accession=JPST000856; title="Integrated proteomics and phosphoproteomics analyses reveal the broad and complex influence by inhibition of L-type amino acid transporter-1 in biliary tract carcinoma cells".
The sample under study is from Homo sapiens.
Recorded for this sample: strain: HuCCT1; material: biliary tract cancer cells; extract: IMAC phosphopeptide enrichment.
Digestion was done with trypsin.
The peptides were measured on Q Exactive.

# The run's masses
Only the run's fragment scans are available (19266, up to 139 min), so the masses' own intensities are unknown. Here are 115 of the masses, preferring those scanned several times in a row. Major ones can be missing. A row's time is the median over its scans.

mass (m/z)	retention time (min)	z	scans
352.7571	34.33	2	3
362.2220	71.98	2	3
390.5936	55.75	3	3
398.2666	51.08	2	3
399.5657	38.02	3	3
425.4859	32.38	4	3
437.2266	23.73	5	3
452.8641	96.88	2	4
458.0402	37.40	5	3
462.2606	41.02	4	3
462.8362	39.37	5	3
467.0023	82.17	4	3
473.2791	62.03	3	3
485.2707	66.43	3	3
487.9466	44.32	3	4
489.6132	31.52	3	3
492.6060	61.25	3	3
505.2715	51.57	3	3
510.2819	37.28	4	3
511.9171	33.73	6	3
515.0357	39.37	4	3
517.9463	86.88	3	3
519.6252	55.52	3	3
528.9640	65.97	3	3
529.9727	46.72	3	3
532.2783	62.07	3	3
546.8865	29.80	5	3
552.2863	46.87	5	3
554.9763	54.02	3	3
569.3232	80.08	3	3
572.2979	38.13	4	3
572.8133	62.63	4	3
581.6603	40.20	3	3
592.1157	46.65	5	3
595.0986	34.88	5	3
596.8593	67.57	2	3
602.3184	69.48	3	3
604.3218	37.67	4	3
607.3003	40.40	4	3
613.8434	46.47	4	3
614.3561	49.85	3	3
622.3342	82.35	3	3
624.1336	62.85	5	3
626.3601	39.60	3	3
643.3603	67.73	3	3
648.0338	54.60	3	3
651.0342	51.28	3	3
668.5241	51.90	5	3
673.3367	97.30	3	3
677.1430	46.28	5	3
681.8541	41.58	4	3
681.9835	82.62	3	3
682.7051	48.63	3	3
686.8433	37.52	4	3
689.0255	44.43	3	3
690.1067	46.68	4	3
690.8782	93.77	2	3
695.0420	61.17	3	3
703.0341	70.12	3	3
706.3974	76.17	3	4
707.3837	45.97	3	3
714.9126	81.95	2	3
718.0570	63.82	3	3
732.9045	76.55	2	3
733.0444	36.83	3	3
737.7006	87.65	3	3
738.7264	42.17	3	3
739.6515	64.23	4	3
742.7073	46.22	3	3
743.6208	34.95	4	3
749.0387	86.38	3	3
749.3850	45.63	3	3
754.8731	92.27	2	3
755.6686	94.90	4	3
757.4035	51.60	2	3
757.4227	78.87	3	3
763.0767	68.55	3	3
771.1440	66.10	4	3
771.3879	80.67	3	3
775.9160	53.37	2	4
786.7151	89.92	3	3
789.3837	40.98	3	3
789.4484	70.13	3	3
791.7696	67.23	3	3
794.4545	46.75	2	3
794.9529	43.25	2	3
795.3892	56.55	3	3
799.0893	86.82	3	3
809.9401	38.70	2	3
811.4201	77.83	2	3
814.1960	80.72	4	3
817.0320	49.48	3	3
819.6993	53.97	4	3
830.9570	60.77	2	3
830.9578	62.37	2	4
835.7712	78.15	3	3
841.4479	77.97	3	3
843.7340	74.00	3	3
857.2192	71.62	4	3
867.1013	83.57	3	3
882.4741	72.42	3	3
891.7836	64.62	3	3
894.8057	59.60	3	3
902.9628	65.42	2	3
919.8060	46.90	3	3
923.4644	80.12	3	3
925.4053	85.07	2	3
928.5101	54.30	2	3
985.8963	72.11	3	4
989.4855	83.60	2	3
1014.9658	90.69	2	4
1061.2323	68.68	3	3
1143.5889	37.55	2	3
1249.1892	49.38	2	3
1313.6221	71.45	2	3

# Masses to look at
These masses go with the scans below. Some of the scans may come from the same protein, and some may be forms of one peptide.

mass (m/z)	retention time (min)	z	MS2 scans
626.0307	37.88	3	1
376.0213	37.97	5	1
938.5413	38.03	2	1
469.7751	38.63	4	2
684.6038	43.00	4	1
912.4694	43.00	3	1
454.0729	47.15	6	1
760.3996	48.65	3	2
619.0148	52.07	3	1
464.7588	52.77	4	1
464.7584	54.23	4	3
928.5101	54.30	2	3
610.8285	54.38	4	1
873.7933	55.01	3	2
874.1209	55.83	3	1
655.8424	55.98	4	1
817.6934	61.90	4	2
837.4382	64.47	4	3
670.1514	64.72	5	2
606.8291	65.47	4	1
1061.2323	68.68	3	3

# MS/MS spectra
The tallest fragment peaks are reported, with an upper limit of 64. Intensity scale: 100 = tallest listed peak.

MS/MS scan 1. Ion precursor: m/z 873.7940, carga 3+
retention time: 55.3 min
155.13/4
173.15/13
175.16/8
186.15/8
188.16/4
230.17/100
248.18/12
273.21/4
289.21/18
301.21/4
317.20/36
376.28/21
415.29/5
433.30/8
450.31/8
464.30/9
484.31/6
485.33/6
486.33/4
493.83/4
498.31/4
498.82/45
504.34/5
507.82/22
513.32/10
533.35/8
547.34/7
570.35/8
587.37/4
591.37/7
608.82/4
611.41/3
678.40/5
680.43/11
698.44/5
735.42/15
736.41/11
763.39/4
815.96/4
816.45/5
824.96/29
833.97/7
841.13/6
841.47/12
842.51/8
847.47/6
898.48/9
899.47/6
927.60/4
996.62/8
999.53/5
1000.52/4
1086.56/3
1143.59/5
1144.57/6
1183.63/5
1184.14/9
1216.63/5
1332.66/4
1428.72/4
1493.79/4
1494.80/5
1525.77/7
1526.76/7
Ion assignments: 376.28 [y1 +K[+229.1629]], 504.34 [y2 +Q], 591.37 [y3 +S], 678.40 [y4 +S], 735.42 [y5 +G], 898.48 [y6 +Y], 999.53 [y7 +T], 1086.56 [y8 +S], 1143.59 [y9 +G], 1428.72 [y12 +PST], 1525.77 [y13 +P], 763.39 [y13^2+], 317.20 [b1 +[+229.1629]-S], 513.32 [b3 +PV], 570.35 [b4 +G], 927.60 [b5 +K[+229.1629]], 464.30 [b5^2+], 486.33 [y2-H2O], 996.62 [b6-H3PO4], 498.82 [b6-H3PO4^2+], 547.34 [b7-H3PO4^2+], 289.21 [a1], 485.33 [a3], 841.13 [prec-H3PO4^3+], 611.41 [int. PVGK[+229.1629]], 230.17 [whole tag], 841.47 [prec-H3PO4^3+ isotope], 1526.76 [y13 isotope]
Putative peptide: [+229.1629]-SPVGK[+229.1629]S[+79.9663]PPSTGSTYGSSQK[+229.1629] (prob. 99%)

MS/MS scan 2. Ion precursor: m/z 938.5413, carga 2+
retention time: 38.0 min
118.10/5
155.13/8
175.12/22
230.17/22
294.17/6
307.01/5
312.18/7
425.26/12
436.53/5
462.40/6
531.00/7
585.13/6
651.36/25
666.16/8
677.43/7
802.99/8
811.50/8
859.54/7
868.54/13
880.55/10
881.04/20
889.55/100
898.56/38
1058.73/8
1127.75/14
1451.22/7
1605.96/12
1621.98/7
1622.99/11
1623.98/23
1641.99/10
Ion assignments: 175.12 [y1 +R], 312.18 [y2 +H], 425.26 [y3 +I], 651.36 [y5 +PE], 1058.73 [b3 +[+229.1629]-NK[+229.1629]K[+229.1629]], 294.17 [y2-H2O], 1127.75 [b4-H3PO4], 677.43 [b6-H3PO4^2+], 889.55 [prec-H3PO4^2+], 230.17 [whole tag]
Putative peptide: [+229.1629]-NK[+229.1629]K[+229.1629]S[+79.9663]PEIHR (prob. 99%)

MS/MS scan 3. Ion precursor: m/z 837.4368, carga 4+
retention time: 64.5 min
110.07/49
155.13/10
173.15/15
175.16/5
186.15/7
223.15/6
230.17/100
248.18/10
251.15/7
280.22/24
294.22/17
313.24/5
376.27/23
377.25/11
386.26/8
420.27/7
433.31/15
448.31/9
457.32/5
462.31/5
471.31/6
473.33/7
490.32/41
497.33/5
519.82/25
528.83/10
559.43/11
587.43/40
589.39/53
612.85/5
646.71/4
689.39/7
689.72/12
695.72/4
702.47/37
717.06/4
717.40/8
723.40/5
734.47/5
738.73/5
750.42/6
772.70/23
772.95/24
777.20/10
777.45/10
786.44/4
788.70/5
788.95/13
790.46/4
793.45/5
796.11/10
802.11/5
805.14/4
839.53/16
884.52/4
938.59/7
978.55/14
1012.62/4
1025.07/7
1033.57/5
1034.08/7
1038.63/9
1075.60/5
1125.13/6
Ion assignments: 376.27 [y1 +K[+229.1629]], 490.32 [y2 +N], 589.39 [y3 +V], 702.47 [y4 +L], 839.53 [y5 +H], 420.27 [y5^2+], 938.59 [y6 +V], 587.43 [b1 +[+229.1629]-K[+229.1629]], 294.22 [b1^2+], 386.26 [b3^2+ +PS], 471.31 [b5^2+ +GL], 528.83 [b6^2+ +N[+0.9840]], 377.25 [b3-H2O^2+], 462.31 [b5-H2O^2+], 1038.63 [b6-H2O], 519.82 [b6-H2O^2+], 612.85 [b8-H2O^2+], 559.43 [a1], 223.15 [int. HL-CO], 251.15 [int. HL], 110.07 [H immonium], 230.17 [whole tag]
Putative peptide: [+229.1629]-K[+229.1629]PSGLN[+0.9840]GEAS[+79.9663]K[+229.1629]S[+79.9663]QEM[+15.9949]VHLVNK[+229.1629] (prob. 80%)

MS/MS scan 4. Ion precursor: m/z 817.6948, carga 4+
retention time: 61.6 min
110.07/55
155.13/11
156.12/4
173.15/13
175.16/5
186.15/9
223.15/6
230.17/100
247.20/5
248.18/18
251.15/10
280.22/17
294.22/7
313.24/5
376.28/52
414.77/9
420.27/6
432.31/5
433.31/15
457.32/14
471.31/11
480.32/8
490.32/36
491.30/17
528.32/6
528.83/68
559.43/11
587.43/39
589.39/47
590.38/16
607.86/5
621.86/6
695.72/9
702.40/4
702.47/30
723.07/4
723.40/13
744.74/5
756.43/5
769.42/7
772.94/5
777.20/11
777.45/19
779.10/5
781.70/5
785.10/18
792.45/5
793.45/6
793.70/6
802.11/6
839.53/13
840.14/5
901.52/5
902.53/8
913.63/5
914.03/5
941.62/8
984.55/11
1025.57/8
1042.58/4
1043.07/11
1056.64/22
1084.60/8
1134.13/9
Ion assignments: 376.28 [y1 +K[+229.1629]], 490.32 [y2 +N], 589.39 [y3 +V], 702.47 [y4 +L], 839.53 [y5 +H], 420.27 [y5^2+], 587.43 [b1 +[+229.1629]-K[+229.1629]], 294.22 [b1^2+], 414.77 [b4^2+ +PSG], 941.62 [b5 +L], 471.31 [b5^2+], 1056.64 [b6 +N[+0.9840]], 528.83 [b6^2+], 621.86 [b8^2+ +GE], 914.03 [b12-H3PO4^2+], 1042.58 [b14-H3PO4^2+], 559.43 [a1], 913.63 [a5], 223.15 [int. HL-CO], 251.15 [int. HL], 702.40 [int. K[+229.1629]SQE], 110.07 [H immonium], 230.17 [whole tag]
Putative peptide: [+229.1629]-K[+229.1629]PSGLN[+0.9840]GEAS[+79.9663]K[+229.1629]SQEM[+15.9949]VHLVNK[+229.1629] picked at isotope +1 (prob. 90%)

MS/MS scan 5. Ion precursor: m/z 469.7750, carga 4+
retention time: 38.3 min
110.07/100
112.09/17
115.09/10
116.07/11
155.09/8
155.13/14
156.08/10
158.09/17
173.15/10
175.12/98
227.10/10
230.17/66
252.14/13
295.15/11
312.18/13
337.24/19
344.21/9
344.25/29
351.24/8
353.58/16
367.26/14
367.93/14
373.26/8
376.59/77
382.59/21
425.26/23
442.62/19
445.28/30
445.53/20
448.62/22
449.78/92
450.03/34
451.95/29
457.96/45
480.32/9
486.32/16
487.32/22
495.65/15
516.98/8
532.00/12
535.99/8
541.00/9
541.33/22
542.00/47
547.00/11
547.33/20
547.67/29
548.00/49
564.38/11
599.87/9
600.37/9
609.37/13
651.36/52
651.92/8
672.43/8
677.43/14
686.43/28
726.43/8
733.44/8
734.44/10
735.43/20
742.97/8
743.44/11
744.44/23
The same neutral mass as scan 2, in a different charge state and at about the same time. Shared peaks include scan 2's y1, y2, y3 and y5.
Ion assignments: 175.12 [y1 +R], 312.18 [y2 +H], 425.26 [y3 +I], 651.36 [y5 +PE], 344.21 [b1 +[+229.1629]-N], 351.24 [b2^2+ +K[+229.1629]], 353.58 [b3^3+ +K[+229.1629]], 158.09 [y1-NH3], 295.15 [y2-NH3], 564.38 [b4-H3PO4^2+], 677.43 [b6-H3PO4^2+], 445.28 [prec-H3PO4^4+], 110.07 [H immonium], 112.09 [R-NH3 immonium], 230.17 [whole tag], 445.53 [prec-H3PO4^4+ isotope]
Putative peptide: [+229.1629]-NK[+229.1629]K[+229.1629]S[+79.9663]PEIHR (prob. 99%)

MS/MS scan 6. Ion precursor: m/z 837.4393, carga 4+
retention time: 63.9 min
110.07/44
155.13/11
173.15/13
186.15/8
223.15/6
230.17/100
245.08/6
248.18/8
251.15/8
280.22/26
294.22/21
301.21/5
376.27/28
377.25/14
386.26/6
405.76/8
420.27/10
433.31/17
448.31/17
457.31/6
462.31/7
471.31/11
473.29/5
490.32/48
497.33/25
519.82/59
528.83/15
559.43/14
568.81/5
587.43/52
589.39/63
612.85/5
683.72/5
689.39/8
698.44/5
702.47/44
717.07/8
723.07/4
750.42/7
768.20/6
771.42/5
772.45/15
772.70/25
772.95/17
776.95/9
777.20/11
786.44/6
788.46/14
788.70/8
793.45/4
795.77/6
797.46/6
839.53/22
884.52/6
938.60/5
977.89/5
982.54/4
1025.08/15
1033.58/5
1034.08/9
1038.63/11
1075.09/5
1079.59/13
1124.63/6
Ion assignments: 376.27 [y1 +K[+229.1629]], 490.32 [y2 +N], 589.39 [y3 +V], 702.47 [y4 +L], 839.53 [y5 +H], 420.27 [y5^2+], 938.60 [y6 +V], 587.43 [b1 +[+229.1629]-K[+229.1629]], 294.22 [b1^2+], 386.26 [b3^2+ +PS], 471.31 [b5^2+ +GL], 528.83 [b6^2+ +N[+0.9840]], 473.29 [y2-NH3], 377.25 [b3-H2O^2+], 405.76 [b4-H2O^2+], 462.31 [b5-H2O^2+], 1038.63 [b6-H2O], 519.82 [b6-H2O^2+], 612.85 [b8-H2O^2+], 559.43 [a1], 223.15 [int. HL-CO], 251.15 [int. HL], 110.07 [H immonium], 230.17 [whole tag]
Putative peptide: [+229.1629]-K[+229.1629]PSGLN[+0.9840]GEAS[+79.9663]K[+229.1629]S[+79.9663]QEM[+15.9949]VHLVNK[+229.1629] (prob. 50%); [+229.1629]-K[+229.1629]PS[+79.9663]GLNGEAS[+79.9663]K[+229.1629]SQEM[+15.9949]VHLVNK[+229.1629] picked at isotope +1 (prob. 20%); [+229.1629]-K[+229.1629]PS[+79.9663]GLNGEASK[+229.1629]S[+79.9663]QEM[+15.9949]VHLVNK[+229.1629] picked at isotope +1 (prob. 20%)

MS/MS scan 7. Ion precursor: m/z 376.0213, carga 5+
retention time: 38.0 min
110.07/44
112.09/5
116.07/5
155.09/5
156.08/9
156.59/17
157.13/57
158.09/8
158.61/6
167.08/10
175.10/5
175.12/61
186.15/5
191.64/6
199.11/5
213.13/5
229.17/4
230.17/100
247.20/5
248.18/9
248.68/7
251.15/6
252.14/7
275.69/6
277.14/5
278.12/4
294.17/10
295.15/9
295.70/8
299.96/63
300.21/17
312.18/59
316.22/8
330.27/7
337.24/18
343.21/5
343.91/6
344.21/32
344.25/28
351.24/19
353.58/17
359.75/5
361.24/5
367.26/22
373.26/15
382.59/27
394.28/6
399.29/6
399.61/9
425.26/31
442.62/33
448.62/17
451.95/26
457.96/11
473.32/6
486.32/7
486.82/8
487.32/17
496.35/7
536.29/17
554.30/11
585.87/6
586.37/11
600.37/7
The same neutral mass as scan 5, at another charge and at about the same time. The peaks in common include scan 5's b1, b2^2+, b3^3+, y1, y2 and y3.
Ion assignments: 175.12 [y1 +R], 312.18 [y2 +H], 156.59 [y2^2+], 425.26 [y3 +I], 213.13 [y3^2+], 554.30 [y4 +E], 344.21 [b1 +[+229.1629]-N], 351.24 [b2^2+ +K[+229.1629]], 353.58 [b3^3+ +K[+229.1629]], 158.09 [y1-NH3], 294.17 [y2-H2O], 295.15 [y2-NH3], 536.29 [y4-H2O], 316.22 [a1], 110.07 [H immonium], 112.09 [R-NH3 immonium], 230.17 [whole tag]
Putative peptide: [+229.1629]-NK[+229.1629]K[+229.1629]S[+79.9663]PEIHR (prob. 99%)

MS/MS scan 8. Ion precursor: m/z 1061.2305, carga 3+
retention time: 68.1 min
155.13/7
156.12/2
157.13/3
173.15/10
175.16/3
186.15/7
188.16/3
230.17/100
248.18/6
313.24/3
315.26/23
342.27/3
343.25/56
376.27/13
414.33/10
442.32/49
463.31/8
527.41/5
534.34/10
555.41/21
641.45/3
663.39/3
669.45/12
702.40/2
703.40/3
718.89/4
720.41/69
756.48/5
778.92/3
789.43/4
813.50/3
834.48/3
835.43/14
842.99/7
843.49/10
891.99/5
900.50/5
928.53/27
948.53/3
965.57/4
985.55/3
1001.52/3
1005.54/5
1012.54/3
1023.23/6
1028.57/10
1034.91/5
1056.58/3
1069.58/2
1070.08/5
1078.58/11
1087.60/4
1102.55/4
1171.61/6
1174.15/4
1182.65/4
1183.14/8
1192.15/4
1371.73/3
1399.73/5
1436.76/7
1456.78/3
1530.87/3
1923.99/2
Ion assignments: 376.27 [y1 +K[+229.1629]], 463.31 [y2 +S], 534.34 [y3 +A], 663.39 [y4 +E], 720.41 [y5 +G], 835.43 [y6 +N[+0.9840]], 1005.54 [y8 +GL], 343.25 [b1 +[+229.1629]-L], 442.32 [b2 +V], 555.41 [b3 +I], 669.45 [b4 +N], 756.48 [b5 +S], 813.50 [b6 +G], 702.40 [y5-H2O], 1171.61 [y10-H3PO4], 842.99 [y12-H3PO4^2+], 900.50 [y13-H3PO4^2+], 1078.58 [y17-H3PO4^2+], 315.26 [a1], 414.33 [a2], 527.41 [a3], 641.45 [a4], 230.17 [whole tag], 703.40 [y5-H2O isotope], 843.49 [y12-H3PO4^2+ isotope]
Putative peptide: [+229.1629]-LVINSGNGAVEDRK[+229.1629]PS[+79.9663]GLN[+0.9840]GEASK[+229.1629] picked at isotope +1 (prob. 90%)

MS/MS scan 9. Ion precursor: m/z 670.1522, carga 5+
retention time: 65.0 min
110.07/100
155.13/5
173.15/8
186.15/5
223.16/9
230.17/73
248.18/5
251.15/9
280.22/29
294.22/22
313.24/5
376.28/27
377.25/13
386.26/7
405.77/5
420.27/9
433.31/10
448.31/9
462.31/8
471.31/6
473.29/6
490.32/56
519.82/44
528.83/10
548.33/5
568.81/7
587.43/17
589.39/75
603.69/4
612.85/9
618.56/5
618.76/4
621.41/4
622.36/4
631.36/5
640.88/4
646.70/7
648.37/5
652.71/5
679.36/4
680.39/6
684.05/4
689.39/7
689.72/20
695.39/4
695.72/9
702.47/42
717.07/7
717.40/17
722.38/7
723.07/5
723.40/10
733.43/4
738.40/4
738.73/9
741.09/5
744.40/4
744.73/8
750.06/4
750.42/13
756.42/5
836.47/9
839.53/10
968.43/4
Ion assignments: 376.28 [y1 +K[+229.1629]], 490.32 [y2 +N], 589.39 [y3 +V], 702.47 [y4 +L], 839.53 [y5 +H], 420.27 [y5^2+], 587.43 [b1 +[+229.1629]-K[+229.1629]], 294.22 [b1^2+], 473.29 [y2-NH3], 377.25 [b3-H3PO4^2+], 405.77 [b4-H3PO4^2+], 462.31 [b5-H3PO4^2+], 223.16 [int. HL-CO], 251.15 [int. HL], 110.07 [H immonium], 230.17 [whole tag]
Putative peptide: [+229.1629]-K[+229.1629]PS[+79.9663]GLNGEAS[+79.9663]K[+229.1629]SQEM[+15.9949]VHLVNK[+229.1629] picked at isotope +1 (prob. 40%); [+229.1629]-K[+229.1629]PS[+79.9663]GLNGEASK[+229.1629]S[+79.9663]QEM[+15.9949]VHLVNK[+229.1629] picked at isotope +1 (prob. 35%); [+229.1629]-K[+229.1629]PSGLN[+0.9840]GEAS[+79.9663]K[+229.1629]S[+79.9663]QEM[+15.9949]VHLVNK[+229.1629] (prob. 10%)

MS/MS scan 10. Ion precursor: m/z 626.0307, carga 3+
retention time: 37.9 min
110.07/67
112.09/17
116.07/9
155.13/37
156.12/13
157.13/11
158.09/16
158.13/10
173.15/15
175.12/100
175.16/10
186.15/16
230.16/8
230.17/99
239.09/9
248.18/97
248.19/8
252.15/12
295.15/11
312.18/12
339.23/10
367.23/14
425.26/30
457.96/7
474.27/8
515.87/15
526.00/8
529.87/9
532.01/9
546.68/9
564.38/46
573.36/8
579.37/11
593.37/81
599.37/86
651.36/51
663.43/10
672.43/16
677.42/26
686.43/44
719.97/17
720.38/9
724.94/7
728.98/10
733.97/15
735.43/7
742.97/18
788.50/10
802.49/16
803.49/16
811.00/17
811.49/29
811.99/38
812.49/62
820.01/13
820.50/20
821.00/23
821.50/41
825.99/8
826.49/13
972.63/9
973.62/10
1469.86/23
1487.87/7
Same neutral mass as scan 7, at another charge and at about the same time. The peaks in common include scan 7's y1, y2 and y3.
Ion assignments: 175.12 [y1 +R], 312.18 [y2 +H], 425.26 [y3 +I], 651.36 [y5 +PE], 529.87 [b3^2+ +[+229.1629]-NK[+229.1629]K[+229.1629]], 158.09 [y1-NH3], 295.15 [y2-NH3], 720.38 [y6-H3PO4], 564.38 [b4-H3PO4^2+], 677.42 [b6-H3PO4^2+], 733.97 [b7-H3PO4^2+], 802.49 [b8-H3PO4^2+], 593.37 [prec-H3PO4^3+], 110.07 [H immonium], 112.09 [R-NH3 immonium], 230.17 [whole tag]
Putative peptide: [+229.1629]-NK[+229.1629]K[+229.1629]S[+79.9663]PEIHR (prob. 99%)

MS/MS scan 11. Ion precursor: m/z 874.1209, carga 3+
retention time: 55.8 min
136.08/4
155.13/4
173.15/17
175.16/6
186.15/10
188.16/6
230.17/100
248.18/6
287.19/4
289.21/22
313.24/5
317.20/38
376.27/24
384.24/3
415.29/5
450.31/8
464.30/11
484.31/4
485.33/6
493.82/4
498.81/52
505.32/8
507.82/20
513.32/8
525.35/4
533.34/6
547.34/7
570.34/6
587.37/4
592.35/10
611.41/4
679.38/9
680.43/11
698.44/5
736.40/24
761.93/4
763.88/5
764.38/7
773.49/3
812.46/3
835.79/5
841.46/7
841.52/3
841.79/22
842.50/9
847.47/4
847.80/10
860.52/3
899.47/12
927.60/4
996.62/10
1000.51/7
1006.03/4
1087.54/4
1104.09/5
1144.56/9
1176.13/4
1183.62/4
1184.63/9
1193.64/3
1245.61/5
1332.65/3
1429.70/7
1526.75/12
Ion assignments: 376.27 [y1 +K[+229.1629]], 317.20 [b1 +[+229.1629]-S], 513.32 [b3 +PV], 570.34 [b4 +G], 927.60 [b5 +K[+229.1629]], 464.30 [b5^2+], 996.62 [b6-H3PO4], 498.81 [b6-H3PO4^2+], 547.34 [b7-H3PO4^2+], 761.93 [b12-H3PO4^2+], 812.46 [b13-H3PO4^2+], 289.21 [a1], 485.33 [a3], 611.41 [int. PVGK[+229.1629]], 136.08 [Y immonium], 230.17 [whole tag]
Putative peptide: [+229.1629]-SPVGK[+229.1629]S[+79.9663]PPSTGSTYGSSQK[+229.1629] picked at isotope +1 (prob. 75%)

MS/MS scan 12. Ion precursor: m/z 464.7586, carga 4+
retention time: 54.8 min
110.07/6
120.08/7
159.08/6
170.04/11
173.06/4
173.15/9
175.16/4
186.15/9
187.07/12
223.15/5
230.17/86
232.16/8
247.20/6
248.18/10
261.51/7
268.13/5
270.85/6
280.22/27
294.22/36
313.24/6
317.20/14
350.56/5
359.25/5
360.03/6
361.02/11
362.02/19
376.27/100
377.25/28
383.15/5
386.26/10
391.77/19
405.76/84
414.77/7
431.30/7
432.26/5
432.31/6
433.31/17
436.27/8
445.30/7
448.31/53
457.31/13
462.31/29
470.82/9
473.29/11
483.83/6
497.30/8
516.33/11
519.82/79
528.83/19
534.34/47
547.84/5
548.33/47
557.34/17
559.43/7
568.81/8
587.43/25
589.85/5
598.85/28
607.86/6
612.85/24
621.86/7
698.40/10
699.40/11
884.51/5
Ion assignments: 376.27 [y1 +K[+229.1629]], 232.16 [y2^2+ +S], 534.34 [y3 +A], 587.43 [b1 +[+229.1629]-K[+229.1629]], 294.22 [b1^2+], 568.81 [b6^2+], 359.25 [y1-NH3], 445.30 [y2-H2O], 223.15 [y2-H2O^2+], 516.33 [y3-H2O], 377.25 [b3-H3PO4^2+], 405.76 [b4-H3PO4^2+], 462.31 [b5-H3PO4^2+], 519.82 [b6-H3PO4^2+], 548.33 [b7-H3PO4^2+], 612.85 [b8-H3PO4^2+], 559.43 [a1], 159.08 [int. AS], 173.06 [int. N[+0.9840]G], 187.07 [int. GE], 230.17 [whole tag]
Putative peptide: [+229.1629]-K[+229.1629]PS[+79.9663]GLN[+0.9840]GEASK[+229.1629] (prob. 90%)

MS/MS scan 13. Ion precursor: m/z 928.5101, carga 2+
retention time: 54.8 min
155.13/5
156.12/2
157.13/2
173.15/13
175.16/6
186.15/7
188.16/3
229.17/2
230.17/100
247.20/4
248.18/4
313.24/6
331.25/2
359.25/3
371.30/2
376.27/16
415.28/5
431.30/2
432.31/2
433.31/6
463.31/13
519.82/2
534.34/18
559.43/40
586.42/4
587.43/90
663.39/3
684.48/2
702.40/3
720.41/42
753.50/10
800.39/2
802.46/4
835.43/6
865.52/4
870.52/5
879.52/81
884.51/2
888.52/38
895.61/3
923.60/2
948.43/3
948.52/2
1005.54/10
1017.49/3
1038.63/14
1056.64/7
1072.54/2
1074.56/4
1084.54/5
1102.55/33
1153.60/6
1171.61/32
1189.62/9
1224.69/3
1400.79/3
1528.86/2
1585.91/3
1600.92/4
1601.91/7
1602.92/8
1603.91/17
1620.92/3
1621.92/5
Same neutral mass as scan 12, at another charge and at about the same time. Recurring here: that scan's b1, y1 and y3.
Ion assignments: 376.27 [y1 +K[+229.1629]], 463.31 [y2 +S], 534.34 [y3 +A], 663.39 [y4 +E], 720.41 [y5 +G], 835.43 [y6 +N[+0.9840]], 948.52 [y7 +L], 1005.54 [y8 +G], 587.43 [b1 +[+229.1629]-K[+229.1629]], 684.48 [b2 +P], 359.25 [y1-NH3], 702.40 [y5-H2O], 1074.56 [y9-H3PO4], 1171.61 [y10-H3PO4], 753.50 [b3-H3PO4], 923.60 [b5-H3PO4], 1038.63 [b6-H3PO4], 519.82 [b6-H3PO4^2+], 1224.69 [b8-H3PO4], 559.43 [a1], 879.52 [prec-H3PO4^2+], 230.17 [whole tag]
Putative peptide: [+229.1629]-K[+229.1629]PS[+79.9663]GLN[+0.9840]GEASK[+229.1629] (prob. 90%)

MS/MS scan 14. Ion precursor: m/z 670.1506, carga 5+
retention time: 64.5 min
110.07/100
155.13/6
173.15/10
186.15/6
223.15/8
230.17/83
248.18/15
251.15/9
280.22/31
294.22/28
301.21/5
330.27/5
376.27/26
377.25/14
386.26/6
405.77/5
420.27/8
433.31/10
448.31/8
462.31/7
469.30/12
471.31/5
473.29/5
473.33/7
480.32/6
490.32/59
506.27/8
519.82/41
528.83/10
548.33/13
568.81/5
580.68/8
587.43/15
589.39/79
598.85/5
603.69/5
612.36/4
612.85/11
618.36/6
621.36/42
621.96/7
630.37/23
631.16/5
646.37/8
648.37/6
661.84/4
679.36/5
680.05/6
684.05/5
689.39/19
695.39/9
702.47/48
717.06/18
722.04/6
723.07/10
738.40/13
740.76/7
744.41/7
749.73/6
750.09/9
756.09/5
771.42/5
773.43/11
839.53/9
Ion assignments: 376.27 [y1 +K[+229.1629]], 490.32 [y2 +N], 589.39 [y3 +V], 702.47 [y4 +L], 839.53 [y5 +H], 420.27 [y5^2+], 587.43 [b1 +[+229.1629]-K[+229.1629]], 294.22 [b1^2+], 473.29 [y2-NH3], 377.25 [b3-H3PO4^2+], 405.77 [b4-H3PO4^2+], 462.31 [b5-H3PO4^2+], 612.36 [b8-H3PO4^2+], 223.15 [int. HL-CO], 251.15 [int. HL], 110.07 [H immonium], 230.17 [whole tag], 612.85 [b8-H3PO4^2+ isotope]
Putative peptide: [+229.1629]-K[+229.1629]PS[+79.9663]GLNGEASK[+229.1629]S[+79.9663]QEM[+15.9949]VHLVNK[+229.1629] picked at isotope +1 (prob. 45%); [+229.1629]-K[+229.1629]PS[+79.9663]GLNGEAS[+79.9663]K[+229.1629]SQEM[+15.9949]VHLVNK[+229.1629] picked at isotope +1 (prob. 40%); [+229.1629]-K[+229.1629]PSGLN[+0.9840]GEAS[+79.9663]K[+229.1629]S[+79.9663]QEM[+15.9949]VHLVNK[+229.1629] (prob. 5%)

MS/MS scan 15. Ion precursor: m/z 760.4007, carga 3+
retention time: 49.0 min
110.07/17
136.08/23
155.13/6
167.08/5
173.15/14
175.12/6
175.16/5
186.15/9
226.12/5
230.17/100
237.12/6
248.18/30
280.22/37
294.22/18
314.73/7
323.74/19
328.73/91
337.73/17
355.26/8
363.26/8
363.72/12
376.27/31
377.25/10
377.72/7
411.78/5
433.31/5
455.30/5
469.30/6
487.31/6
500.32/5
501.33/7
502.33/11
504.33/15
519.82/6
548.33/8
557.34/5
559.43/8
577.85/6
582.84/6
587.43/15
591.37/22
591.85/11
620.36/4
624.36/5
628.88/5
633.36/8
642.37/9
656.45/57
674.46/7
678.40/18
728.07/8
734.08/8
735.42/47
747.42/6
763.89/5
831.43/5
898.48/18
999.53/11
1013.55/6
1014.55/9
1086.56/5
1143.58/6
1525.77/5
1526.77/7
Compared with scan 1, the neutral mass is about 340.18 Da lighter. Recurring here: that scan's y3, y4, y5, y6, y7, y8, y9 and y13. Moved by the same mass, divided by the ion's charge: that scan's b5 to 587.43 (b1 here), b5^2+ to 294.22 (b1^2+ here).
Ion assignments: 376.27 [y1 +K[+229.1629]], 504.33 [y2 +Q], 591.37 [y3 +S], 678.40 [y4 +S], 735.42 [y5 +G], 898.48 [y6 +Y], 999.53 [y7 +T], 1086.56 [y8 +S], 1143.58 [y9 +G], 1525.77 [y13], 587.43 [b1 +[+229.1629]-K[+229.1629]], 294.22 [b1^2+], 377.72 [b2^2+ +S[+79.9663]], 487.31 [y2-NH3], 656.45 [b2-H3PO4], 328.73 [b2-H3PO4^2+], 377.25 [b3-H3PO4^2+], 469.30 [b5-H3PO4^2+], 519.82 [b6-H3PO4^2+], 548.33 [b7-H3PO4^2+], 591.85 [b8-H3PO4^2+], 642.37 [b9-H3PO4^2+], 1526.77 [b10-H2O], 763.89 [b10-H2O^2+], 559.43 [a1], 136.08 [Y immonium], 230.17 [whole tag]
Putative peptide: [+229.1629]-K[+229.1629]S[+79.9663]PPSTGSTYGSSQK[+229.1629] (prob. 99%)

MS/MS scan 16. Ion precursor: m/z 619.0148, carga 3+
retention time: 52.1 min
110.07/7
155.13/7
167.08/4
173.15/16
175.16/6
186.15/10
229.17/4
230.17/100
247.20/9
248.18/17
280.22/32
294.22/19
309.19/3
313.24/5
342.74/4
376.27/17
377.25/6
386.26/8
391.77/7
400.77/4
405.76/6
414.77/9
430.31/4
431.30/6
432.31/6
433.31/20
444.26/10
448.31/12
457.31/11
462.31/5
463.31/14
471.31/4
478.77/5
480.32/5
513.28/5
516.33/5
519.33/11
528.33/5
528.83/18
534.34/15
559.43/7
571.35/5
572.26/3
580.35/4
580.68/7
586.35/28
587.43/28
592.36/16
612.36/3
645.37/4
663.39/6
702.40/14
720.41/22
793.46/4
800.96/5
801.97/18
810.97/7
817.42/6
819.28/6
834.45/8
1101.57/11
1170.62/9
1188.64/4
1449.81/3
Against scan 12, this peptide measures about 0.98 Da lighter. The peaks in common include scan 12's b1, b1^2+, y1 and y3.
Ion assignments: 376.27 [y1 +K[+229.1629]], 463.31 [y2 +S], 534.34 [y3 +A], 663.39 [y4 +E], 720.41 [y5 +G], 834.45 [y6 +N], 587.43 [b1 +[+229.1629]-K[+229.1629]], 294.22 [b1^2+], 342.74 [b2^2+ +P], 516.33 [y3-H2O], 645.37 [y4-H2O], 702.40 [y5-H2O], 817.42 [y6-NH3], 1170.62 [y10-H3PO4], 377.25 [b3-H3PO4^2+], 405.76 [b4-H3PO4^2+], 462.31 [b5-H3PO4^2+], 519.33 [b6-H3PO4^2+], 612.36 [b8-H3PO4^2+], 559.43 [a1], 586.35 [prec-H3PO4^3+], 230.17 [whole tag]
Putative peptide: [+229.1629]-K[+229.1629]PS[+79.9663]GLNGEASK[+229.1629] (prob. 99%)

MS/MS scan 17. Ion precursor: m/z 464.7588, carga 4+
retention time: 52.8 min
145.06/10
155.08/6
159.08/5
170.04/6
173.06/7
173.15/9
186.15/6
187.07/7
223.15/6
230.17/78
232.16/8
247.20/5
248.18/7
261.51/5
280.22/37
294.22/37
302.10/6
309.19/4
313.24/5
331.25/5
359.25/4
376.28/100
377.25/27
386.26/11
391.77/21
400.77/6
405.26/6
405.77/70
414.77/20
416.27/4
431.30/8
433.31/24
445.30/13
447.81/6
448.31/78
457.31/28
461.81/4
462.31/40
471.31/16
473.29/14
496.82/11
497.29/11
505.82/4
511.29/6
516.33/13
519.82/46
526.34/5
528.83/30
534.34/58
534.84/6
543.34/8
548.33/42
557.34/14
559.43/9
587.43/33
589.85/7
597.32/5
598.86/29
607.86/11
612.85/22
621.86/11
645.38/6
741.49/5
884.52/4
Same precursor as scan 12, but 2 min earlier. A modification may sit on another residue here, which would move the fragments between the two sites. Shared peaks include scan 12's b1, b1^2+ and y1.
Ion assignments: 376.28 [y1 +K[+229.1629]], 587.43 [b1 +[+229.1629]-K[+229.1629]], 294.22 [b1^2+], 386.26 [b3^2+ +PS], 414.77 [b4^2+ +G], 471.31 [b5^2+ +L], 528.83 [b6^2+ +N[+0.9840]], 557.34 [b7^2+ +G], 621.86 [b8^2+ +E], 359.25 [y1-NH3], 445.30 [y2-H3PO4], 223.15 [y2-H3PO4^2+], 516.33 [y3-H3PO4], 645.38 [y4-H3PO4], 377.25 [b3-H2O^2+], 405.77 [b4-H2O^2+], 462.31 [b5-H2O^2+], 519.82 [b6-H2O^2+], 548.33 [b7-H2O^2+], 612.85 [b8-H2O^2+], 559.43 [a1], 145.06 [int. SG], 159.08 [int. GE-CO], 173.06 [int. N[+0.9840]G], 187.07 [int. GE], 302.10 [int. N[+0.9840]GE], 230.17 [whole tag]
Putative peptide: [+229.1629]-K[+229.1629]PSGLN[+0.9840]GEAS[+79.9663]K[+229.1629] (prob. 90%)

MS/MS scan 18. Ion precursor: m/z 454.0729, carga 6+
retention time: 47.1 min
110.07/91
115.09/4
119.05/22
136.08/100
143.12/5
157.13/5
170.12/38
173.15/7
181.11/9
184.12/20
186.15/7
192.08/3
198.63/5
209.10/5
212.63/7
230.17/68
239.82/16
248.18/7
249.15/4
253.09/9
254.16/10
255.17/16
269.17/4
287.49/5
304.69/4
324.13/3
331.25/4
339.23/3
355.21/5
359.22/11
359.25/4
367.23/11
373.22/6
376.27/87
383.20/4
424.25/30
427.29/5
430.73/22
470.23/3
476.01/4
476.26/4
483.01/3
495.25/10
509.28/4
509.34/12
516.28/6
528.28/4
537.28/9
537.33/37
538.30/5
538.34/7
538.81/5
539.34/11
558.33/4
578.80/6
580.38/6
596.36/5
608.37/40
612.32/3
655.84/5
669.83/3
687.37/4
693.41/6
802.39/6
Ion assignments: 376.27 [y1 +K[+229.1629]], 539.34 [y2 +Y], 596.36 [y3 +G], 693.41 [y4 +P], 367.23 [b1 +[+229.1629]-H], 184.12 [b1^2+], 424.25 [b2 +G], 212.63 [b2^2+], 537.33 [b3 +L], 269.17 [b3^2+], 608.37 [b4 +A], 304.69 [b4^2+], 373.22 [b5^2+ +H], 249.15 [b5^3+], 430.73 [b6^2+ +D], 287.49 [b6^3+], 495.25 [b7^2+ +E], 359.25 [y1-NH3], 339.23 [a1], 509.34 [a3], 580.38 [a4], 181.11 [int. AH-CO], 209.10 [int. AH], 253.09 [int. HD], 254.16 [int. PR], 324.13 [int. AHD], 383.20 [int. PRE], 537.28 [int. PREPG], 110.07 [H immonium], 136.08 [Y immonium], 230.17 [whole tag]
Putative peptide: [+229.1629]-HGLAHDEMK[+229.1629]S[+79.9663]PREPGYK[+229.1629] (prob. 99%)

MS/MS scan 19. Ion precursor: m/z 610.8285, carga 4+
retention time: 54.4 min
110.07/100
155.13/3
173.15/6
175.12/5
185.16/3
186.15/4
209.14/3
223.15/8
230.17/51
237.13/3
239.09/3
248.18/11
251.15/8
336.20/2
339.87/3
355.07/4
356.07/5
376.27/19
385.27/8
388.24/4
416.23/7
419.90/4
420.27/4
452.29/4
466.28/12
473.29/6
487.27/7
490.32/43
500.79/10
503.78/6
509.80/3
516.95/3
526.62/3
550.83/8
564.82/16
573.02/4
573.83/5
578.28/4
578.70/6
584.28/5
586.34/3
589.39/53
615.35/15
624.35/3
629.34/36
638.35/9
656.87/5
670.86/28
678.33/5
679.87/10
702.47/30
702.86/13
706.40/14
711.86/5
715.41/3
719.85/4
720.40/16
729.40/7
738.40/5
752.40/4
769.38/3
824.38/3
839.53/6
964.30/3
Ion assignments: 376.27 [y1 +K[+229.1629]], 490.32 [y2 +N], 589.39 [y3 +V], 702.47 [y4 +L], 839.53 [y5 +H], 420.27 [y5^2+], 416.23 [b2 +[+229.1629]-GE], 487.27 [b3 +A], 466.28 [b5^2+ +SK[+229.1629]], 678.33 [b8^2+ +S[+79.9663]QE], 473.29 [y2-NH3], 500.79 [b6-H3PO4^2+], 564.82 [b7-H3PO4^2+], 629.34 [b8-H3PO4^2+], 702.86 [b9-H3PO4^2+], 752.40 [b10-H3PO4^2+], 388.24 [a2], 209.14 [int. VH-CO], 223.15 [int. HL-CO], 237.13 [int. VH], 251.15 [int. HL], 110.07 [H immonium], 230.17 [whole tag]
Putative peptide: [+229.1629]-GEASK[+229.1629]S[+79.9663]QEM[+15.9949]VHLVNK[+229.1629] (prob. 90%); [+229.1629]-GEAS[+79.9663]K[+229.1629]SQEM[+15.9949]VHLVNK[+229.1629] (prob. 10%)

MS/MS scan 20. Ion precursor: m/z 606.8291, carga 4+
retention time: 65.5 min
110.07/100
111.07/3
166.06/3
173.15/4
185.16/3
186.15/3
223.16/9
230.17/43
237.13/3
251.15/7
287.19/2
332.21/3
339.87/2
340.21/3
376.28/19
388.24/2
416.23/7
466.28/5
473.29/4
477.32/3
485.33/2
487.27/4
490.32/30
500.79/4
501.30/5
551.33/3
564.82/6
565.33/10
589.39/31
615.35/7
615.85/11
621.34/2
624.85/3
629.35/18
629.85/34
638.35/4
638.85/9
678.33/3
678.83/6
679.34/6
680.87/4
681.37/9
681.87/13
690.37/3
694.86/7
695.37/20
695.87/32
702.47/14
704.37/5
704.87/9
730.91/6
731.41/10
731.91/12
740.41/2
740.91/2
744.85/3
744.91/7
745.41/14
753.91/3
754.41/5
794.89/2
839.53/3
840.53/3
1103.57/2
Compared with scan 19, this peptide measures about 16.00 Da lighter. Shared peaks include that scan's b3, b5^2+, b8^2+, y1, y2, y3, y4 and y5.
Ion assignments: 376.28 [y1 +K[+229.1629]], 490.32 [y2 +N], 589.39 [y3 +V], 702.47 [y4 +L], 839.53 [y5 +H], 287.19 [b1 +[+229.1629]-G], 416.23 [b2 +E], 487.27 [b3 +A], 466.28 [b5^2+ +SK[+229.1629]], 678.33 [b8^2+ +S[+79.9663]QE], 473.29 [y2-NH3], 500.79 [b6-H3PO4^2+], 564.82 [b7-H3PO4^2+], 629.35 [b8-H3PO4^2+], 694.86 [b9-H3PO4^2+], 388.24 [a2], 223.16 [int. HL-CO], 237.13 [int. VH], 251.15 [int. HL], 110.07 [H immonium], 230.17 [whole tag]
Putative peptide: [+229.1629]-GEASK[+229.1629]S[+79.9663]QEMVHLVNK[+229.1629] (prob. 90%); [+229.1629]-GEAS[+79.9663]K[+229.1629]SQEMVHLVNK[+229.1629] (prob. 10%)

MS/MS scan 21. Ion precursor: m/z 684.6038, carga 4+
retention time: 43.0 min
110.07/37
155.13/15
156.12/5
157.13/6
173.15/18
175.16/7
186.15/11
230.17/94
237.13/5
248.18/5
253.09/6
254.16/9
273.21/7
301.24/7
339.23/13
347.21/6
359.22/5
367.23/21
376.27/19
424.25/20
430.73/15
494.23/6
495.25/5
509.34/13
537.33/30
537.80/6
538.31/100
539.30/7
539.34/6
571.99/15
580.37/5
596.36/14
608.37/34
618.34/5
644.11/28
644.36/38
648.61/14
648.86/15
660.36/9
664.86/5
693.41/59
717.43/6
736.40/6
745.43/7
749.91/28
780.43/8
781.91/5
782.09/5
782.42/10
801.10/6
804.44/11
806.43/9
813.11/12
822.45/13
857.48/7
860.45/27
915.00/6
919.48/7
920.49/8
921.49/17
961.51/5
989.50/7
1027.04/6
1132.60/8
Against scan 18, the neutral mass is about 15.99 Da heavier. Shared peaks include scan 18's b2, b3, b4, b6^2+, b7^2+, y1, y3 and y4.
Ion assignments: 376.27 [y1 +K[+229.1629]], 596.36 [y3 +GY], 693.41 [y4 +P], 347.21 [y4^2+], 822.45 [y5 +E], 538.31 [y7^2+ +PR], 367.23 [b1 +[+229.1629]-H], 424.25 [b2 +G], 537.33 [b3 +L], 608.37 [b4 +A], 745.43 [b5 +H], 860.45 [b6 +D], 430.73 [b6^2+], 989.50 [b7 +E], 495.25 [b7^2+], 804.44 [y5-H2O], 781.91 [b10-H3PO4^2+], 339.23 [a1], 509.34 [a3], 580.37 [a4], 717.43 [a5], 253.09 [int. HD], 254.16 [int. PR], 110.07 [H immonium], 230.17 [whole tag], 782.42 [b10-H3PO4^2+ isotope]
Putative peptide: [+229.1629]-HGLAHDEM[+15.9949]K[+229.1629]S[+79.9663]PREPGYK[+229.1629] (prob. 99%)

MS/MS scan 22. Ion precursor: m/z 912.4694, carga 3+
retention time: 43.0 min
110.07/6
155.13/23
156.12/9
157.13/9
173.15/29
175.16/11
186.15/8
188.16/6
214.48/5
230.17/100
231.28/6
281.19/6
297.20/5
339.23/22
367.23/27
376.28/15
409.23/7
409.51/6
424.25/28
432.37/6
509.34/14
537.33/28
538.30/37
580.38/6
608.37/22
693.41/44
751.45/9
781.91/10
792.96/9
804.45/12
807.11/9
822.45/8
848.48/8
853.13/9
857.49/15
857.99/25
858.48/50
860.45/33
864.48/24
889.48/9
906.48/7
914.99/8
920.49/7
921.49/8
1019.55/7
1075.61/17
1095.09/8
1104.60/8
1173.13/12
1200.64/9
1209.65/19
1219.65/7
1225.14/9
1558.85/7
The same neutral mass as scan 21, in a different charge state and at about the same time. Shared peaks include that scan's b2, b3, b4, b6, y1, y4, y5 and y7^2+.
Ion assignments: 376.28 [y1 +K[+229.1629]], 693.41 [y4 +PGY], 822.45 [y5 +E], 1075.61 [y7 +PR], 538.30 [y7^2+], 367.23 [b1 +[+229.1629]-H], 424.25 [b2 +G], 537.33 [b3 +L], 608.37 [b4 +A], 860.45 [b6 +HD], 804.45 [y5-H2O], 751.45 [y9-H3PO4^2+], 889.48 [y11-H3PO4^2+], 781.91 [b10-H3PO4^2+], 339.23 [a1], 509.34 [a3], 580.38 [a4], 110.07 [H immonium], 230.17 [whole tag]
Putative peptide: [+229.1629]-HGLAHDEM[+15.9949]K[+229.1629]S[+79.9663]PREPGYK[+229.1629] (prob. 99%)

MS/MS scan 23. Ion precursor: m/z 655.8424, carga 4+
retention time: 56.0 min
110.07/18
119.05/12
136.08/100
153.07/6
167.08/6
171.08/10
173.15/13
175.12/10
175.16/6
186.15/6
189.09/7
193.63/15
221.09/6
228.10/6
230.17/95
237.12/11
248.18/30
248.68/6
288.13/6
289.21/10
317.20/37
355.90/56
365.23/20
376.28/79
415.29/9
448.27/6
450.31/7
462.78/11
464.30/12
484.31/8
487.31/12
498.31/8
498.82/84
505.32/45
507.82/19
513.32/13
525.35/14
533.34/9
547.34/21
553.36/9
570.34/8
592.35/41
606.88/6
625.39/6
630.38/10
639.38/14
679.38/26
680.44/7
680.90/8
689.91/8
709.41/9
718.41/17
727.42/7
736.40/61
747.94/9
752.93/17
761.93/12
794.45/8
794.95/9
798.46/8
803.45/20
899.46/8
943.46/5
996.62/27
Compared with scan 1, this peptide measures about 0.98 Da heavier. The peaks in common include that scan's b1, b3, b4, b5^2+ and y1. Shifted by that mass: that scan's y2 to 505.32, y3 to 592.35, y4 to 679.38, y5 to 736.40, y6 to 899.46.
Ion assignments: 376.28 [y1 +K[+229.1629]], 505.32 [y2 +Q[+0.9840]], 592.35 [y3 +S], 679.38 [y4 +S], 736.40 [y5 +G], 899.46 [y6 +Y], 317.20 [b1 +[+229.1629]-S], 513.32 [b3 +PV], 570.34 [b4 +G], 464.30 [b5^2+ +K[+229.1629]], 507.82 [b6^2+ +S], 727.42 [b11^2+], 487.31 [y2-H2O], 996.62 [b6-H2O], 498.82 [b6-H2O^2+], 547.34 [b7-H2O^2+], 639.38 [b9-H2O^2+], 689.91 [b10-H2O^2+], 718.41 [b11-H2O^2+], 761.93 [b12-H3PO4^2+], 289.21 [a1], 171.08 [int. ST-H2O], 189.09 [int. ST], 221.09 [int. YG], 415.29 [int. GK[+229.1629]], 136.08 [Y immonium], 230.17 [whole tag]
Putative peptide: [+229.1629]-SPVGK[+229.1629]SPPSTGS[+79.9663]TYGSSQ[+0.9840]K[+229.1629] (prob. 90%)

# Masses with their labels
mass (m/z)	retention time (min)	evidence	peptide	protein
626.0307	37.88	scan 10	[+229.1629]-NK[+229.1629]K[+229.1629]S[+79.9663]PEIHR	THRAP3
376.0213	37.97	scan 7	[+229.1629]-NK[+229.1629]K[+229.1629]S[+79.9663]PEIHR	THRAP3
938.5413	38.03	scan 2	[+229.1629]-NK[+229.1629]K[+229.1629]S[+79.9663]PEIHR	THRAP3
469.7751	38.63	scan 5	[+229.1629]-NK[+229.1629]K[+229.1629]S[+79.9663]PEIHR	THRAP3
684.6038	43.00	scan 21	[+229.1629]-HGLAHDEM[+15.9949]K[+229.1629]S[+79.9663]PREPGYK[+229.1629]	THRAP3
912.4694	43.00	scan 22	[+229.1629]-HGLAHDEM[+15.9949]K[+229.1629]S[+79.9663]PREPGYK[+229.1629]	THRAP3
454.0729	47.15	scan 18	[+229.1629]-HGLAHDEMK[+229.1629]S[+79.9663]PREPGYK[+229.1629]	THRAP3
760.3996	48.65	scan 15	[+229.1629]-K[+229.1629]S[+79.9663]PPSTGSTYGSSQK[+229.1629]	THRAP3
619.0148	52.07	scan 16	[+229.1629]-K[+229.1629]PS[+79.9663]GLNGEASK[+229.1629]	CD44
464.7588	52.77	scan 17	[+229.1629]-K[+229.1629]PSGLN[+0.9840]GEAS[+79.9663]K[+229.1629]	CD44
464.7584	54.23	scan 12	[+229.1629]-K[+229.1629]PS[+79.9663]GLN[+0.9840]GEASK[+229.1629]	CD44
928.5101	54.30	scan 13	[+229.1629]-K[+229.1629]PS[+79.9663]GLN[+0.9840]GEASK[+229.1629]	CD44
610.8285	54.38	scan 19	[+229.1629]-GEASK[+229.1629]S[+79.9663]QEM[+15.9949]VHLVNK[+229.1629] (site uncertain)	CD44
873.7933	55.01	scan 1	[+229.1629]-SPVGK[+229.1629]S[+79.9663]PPSTGSTYGSSQK[+229.1629]	THRAP3
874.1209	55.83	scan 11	[+229.1629]-SPVGK[+229.1629]S[+79.9663]PPSTGSTYGSSQK[+229.1629] picked at isotope +1 (uncertain)	THRAP3, if the peptide is right
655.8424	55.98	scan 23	[+229.1629]-SPVGK[+229.1629]SPPSTGS[+79.9663]TYGSSQ[+0.9840]K[+229.1629]	THRAP3
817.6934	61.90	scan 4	[+229.1629]-K[+229.1629]PSGLN[+0.9840]GEAS[+79.9663]K[+229.1629]SQEM[+15.9949]VHLVNK[+229.1629] picked at isotope +1	CD44
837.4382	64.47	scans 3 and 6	[+229.1629]-K[+229.1629]PSGLN[+0.9840]GEAS[+79.9663]K[+229.1629]S[+79.9663]QEM[+15.9949]VHLVNK[+229.1629] (uncertain)	CD44, if the peptide is right
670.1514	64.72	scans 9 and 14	[+229.1629]-K[+229.1629]PS[+79.9663]GLNGEASK[+229.1629]S[+79.9663]QEM[+15.9949]VHLVNK[+229.1629] picked at isotope +1 (modification uncertain)	CD44
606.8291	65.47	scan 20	[+229.1629]-GEASK[+229.1629]S[+79.9663]QEMVHLVNK[+229.1629] (site uncertain)	CD44
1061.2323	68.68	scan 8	[+229.1629]-LVINSGNGAVEDRK[+229.1629]PS[+79.9663]GLN[+0.9840]GEASK[+229.1629] picked at isotope +1	CD44

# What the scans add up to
- Scans 1, 2, 5, 7, 10, 15, 18, 21, 22 and 23: 4 peptides of Thyroid hormone receptor-associated protein 3 (THRAP3, Q9Y2W1). These scans cover residues 315-333, 669-677 and 689-705 of its 955 residues. Scan 11 may belong here too.
- Scans 4, 6, 8, 9, 12, 13, 14, 16, 17, 19 and 20: 4 peptides of CD44 antigen (CD44, P16070). These scans cover residues 682-715 of its 742 residues. Scan 3 may belong here too.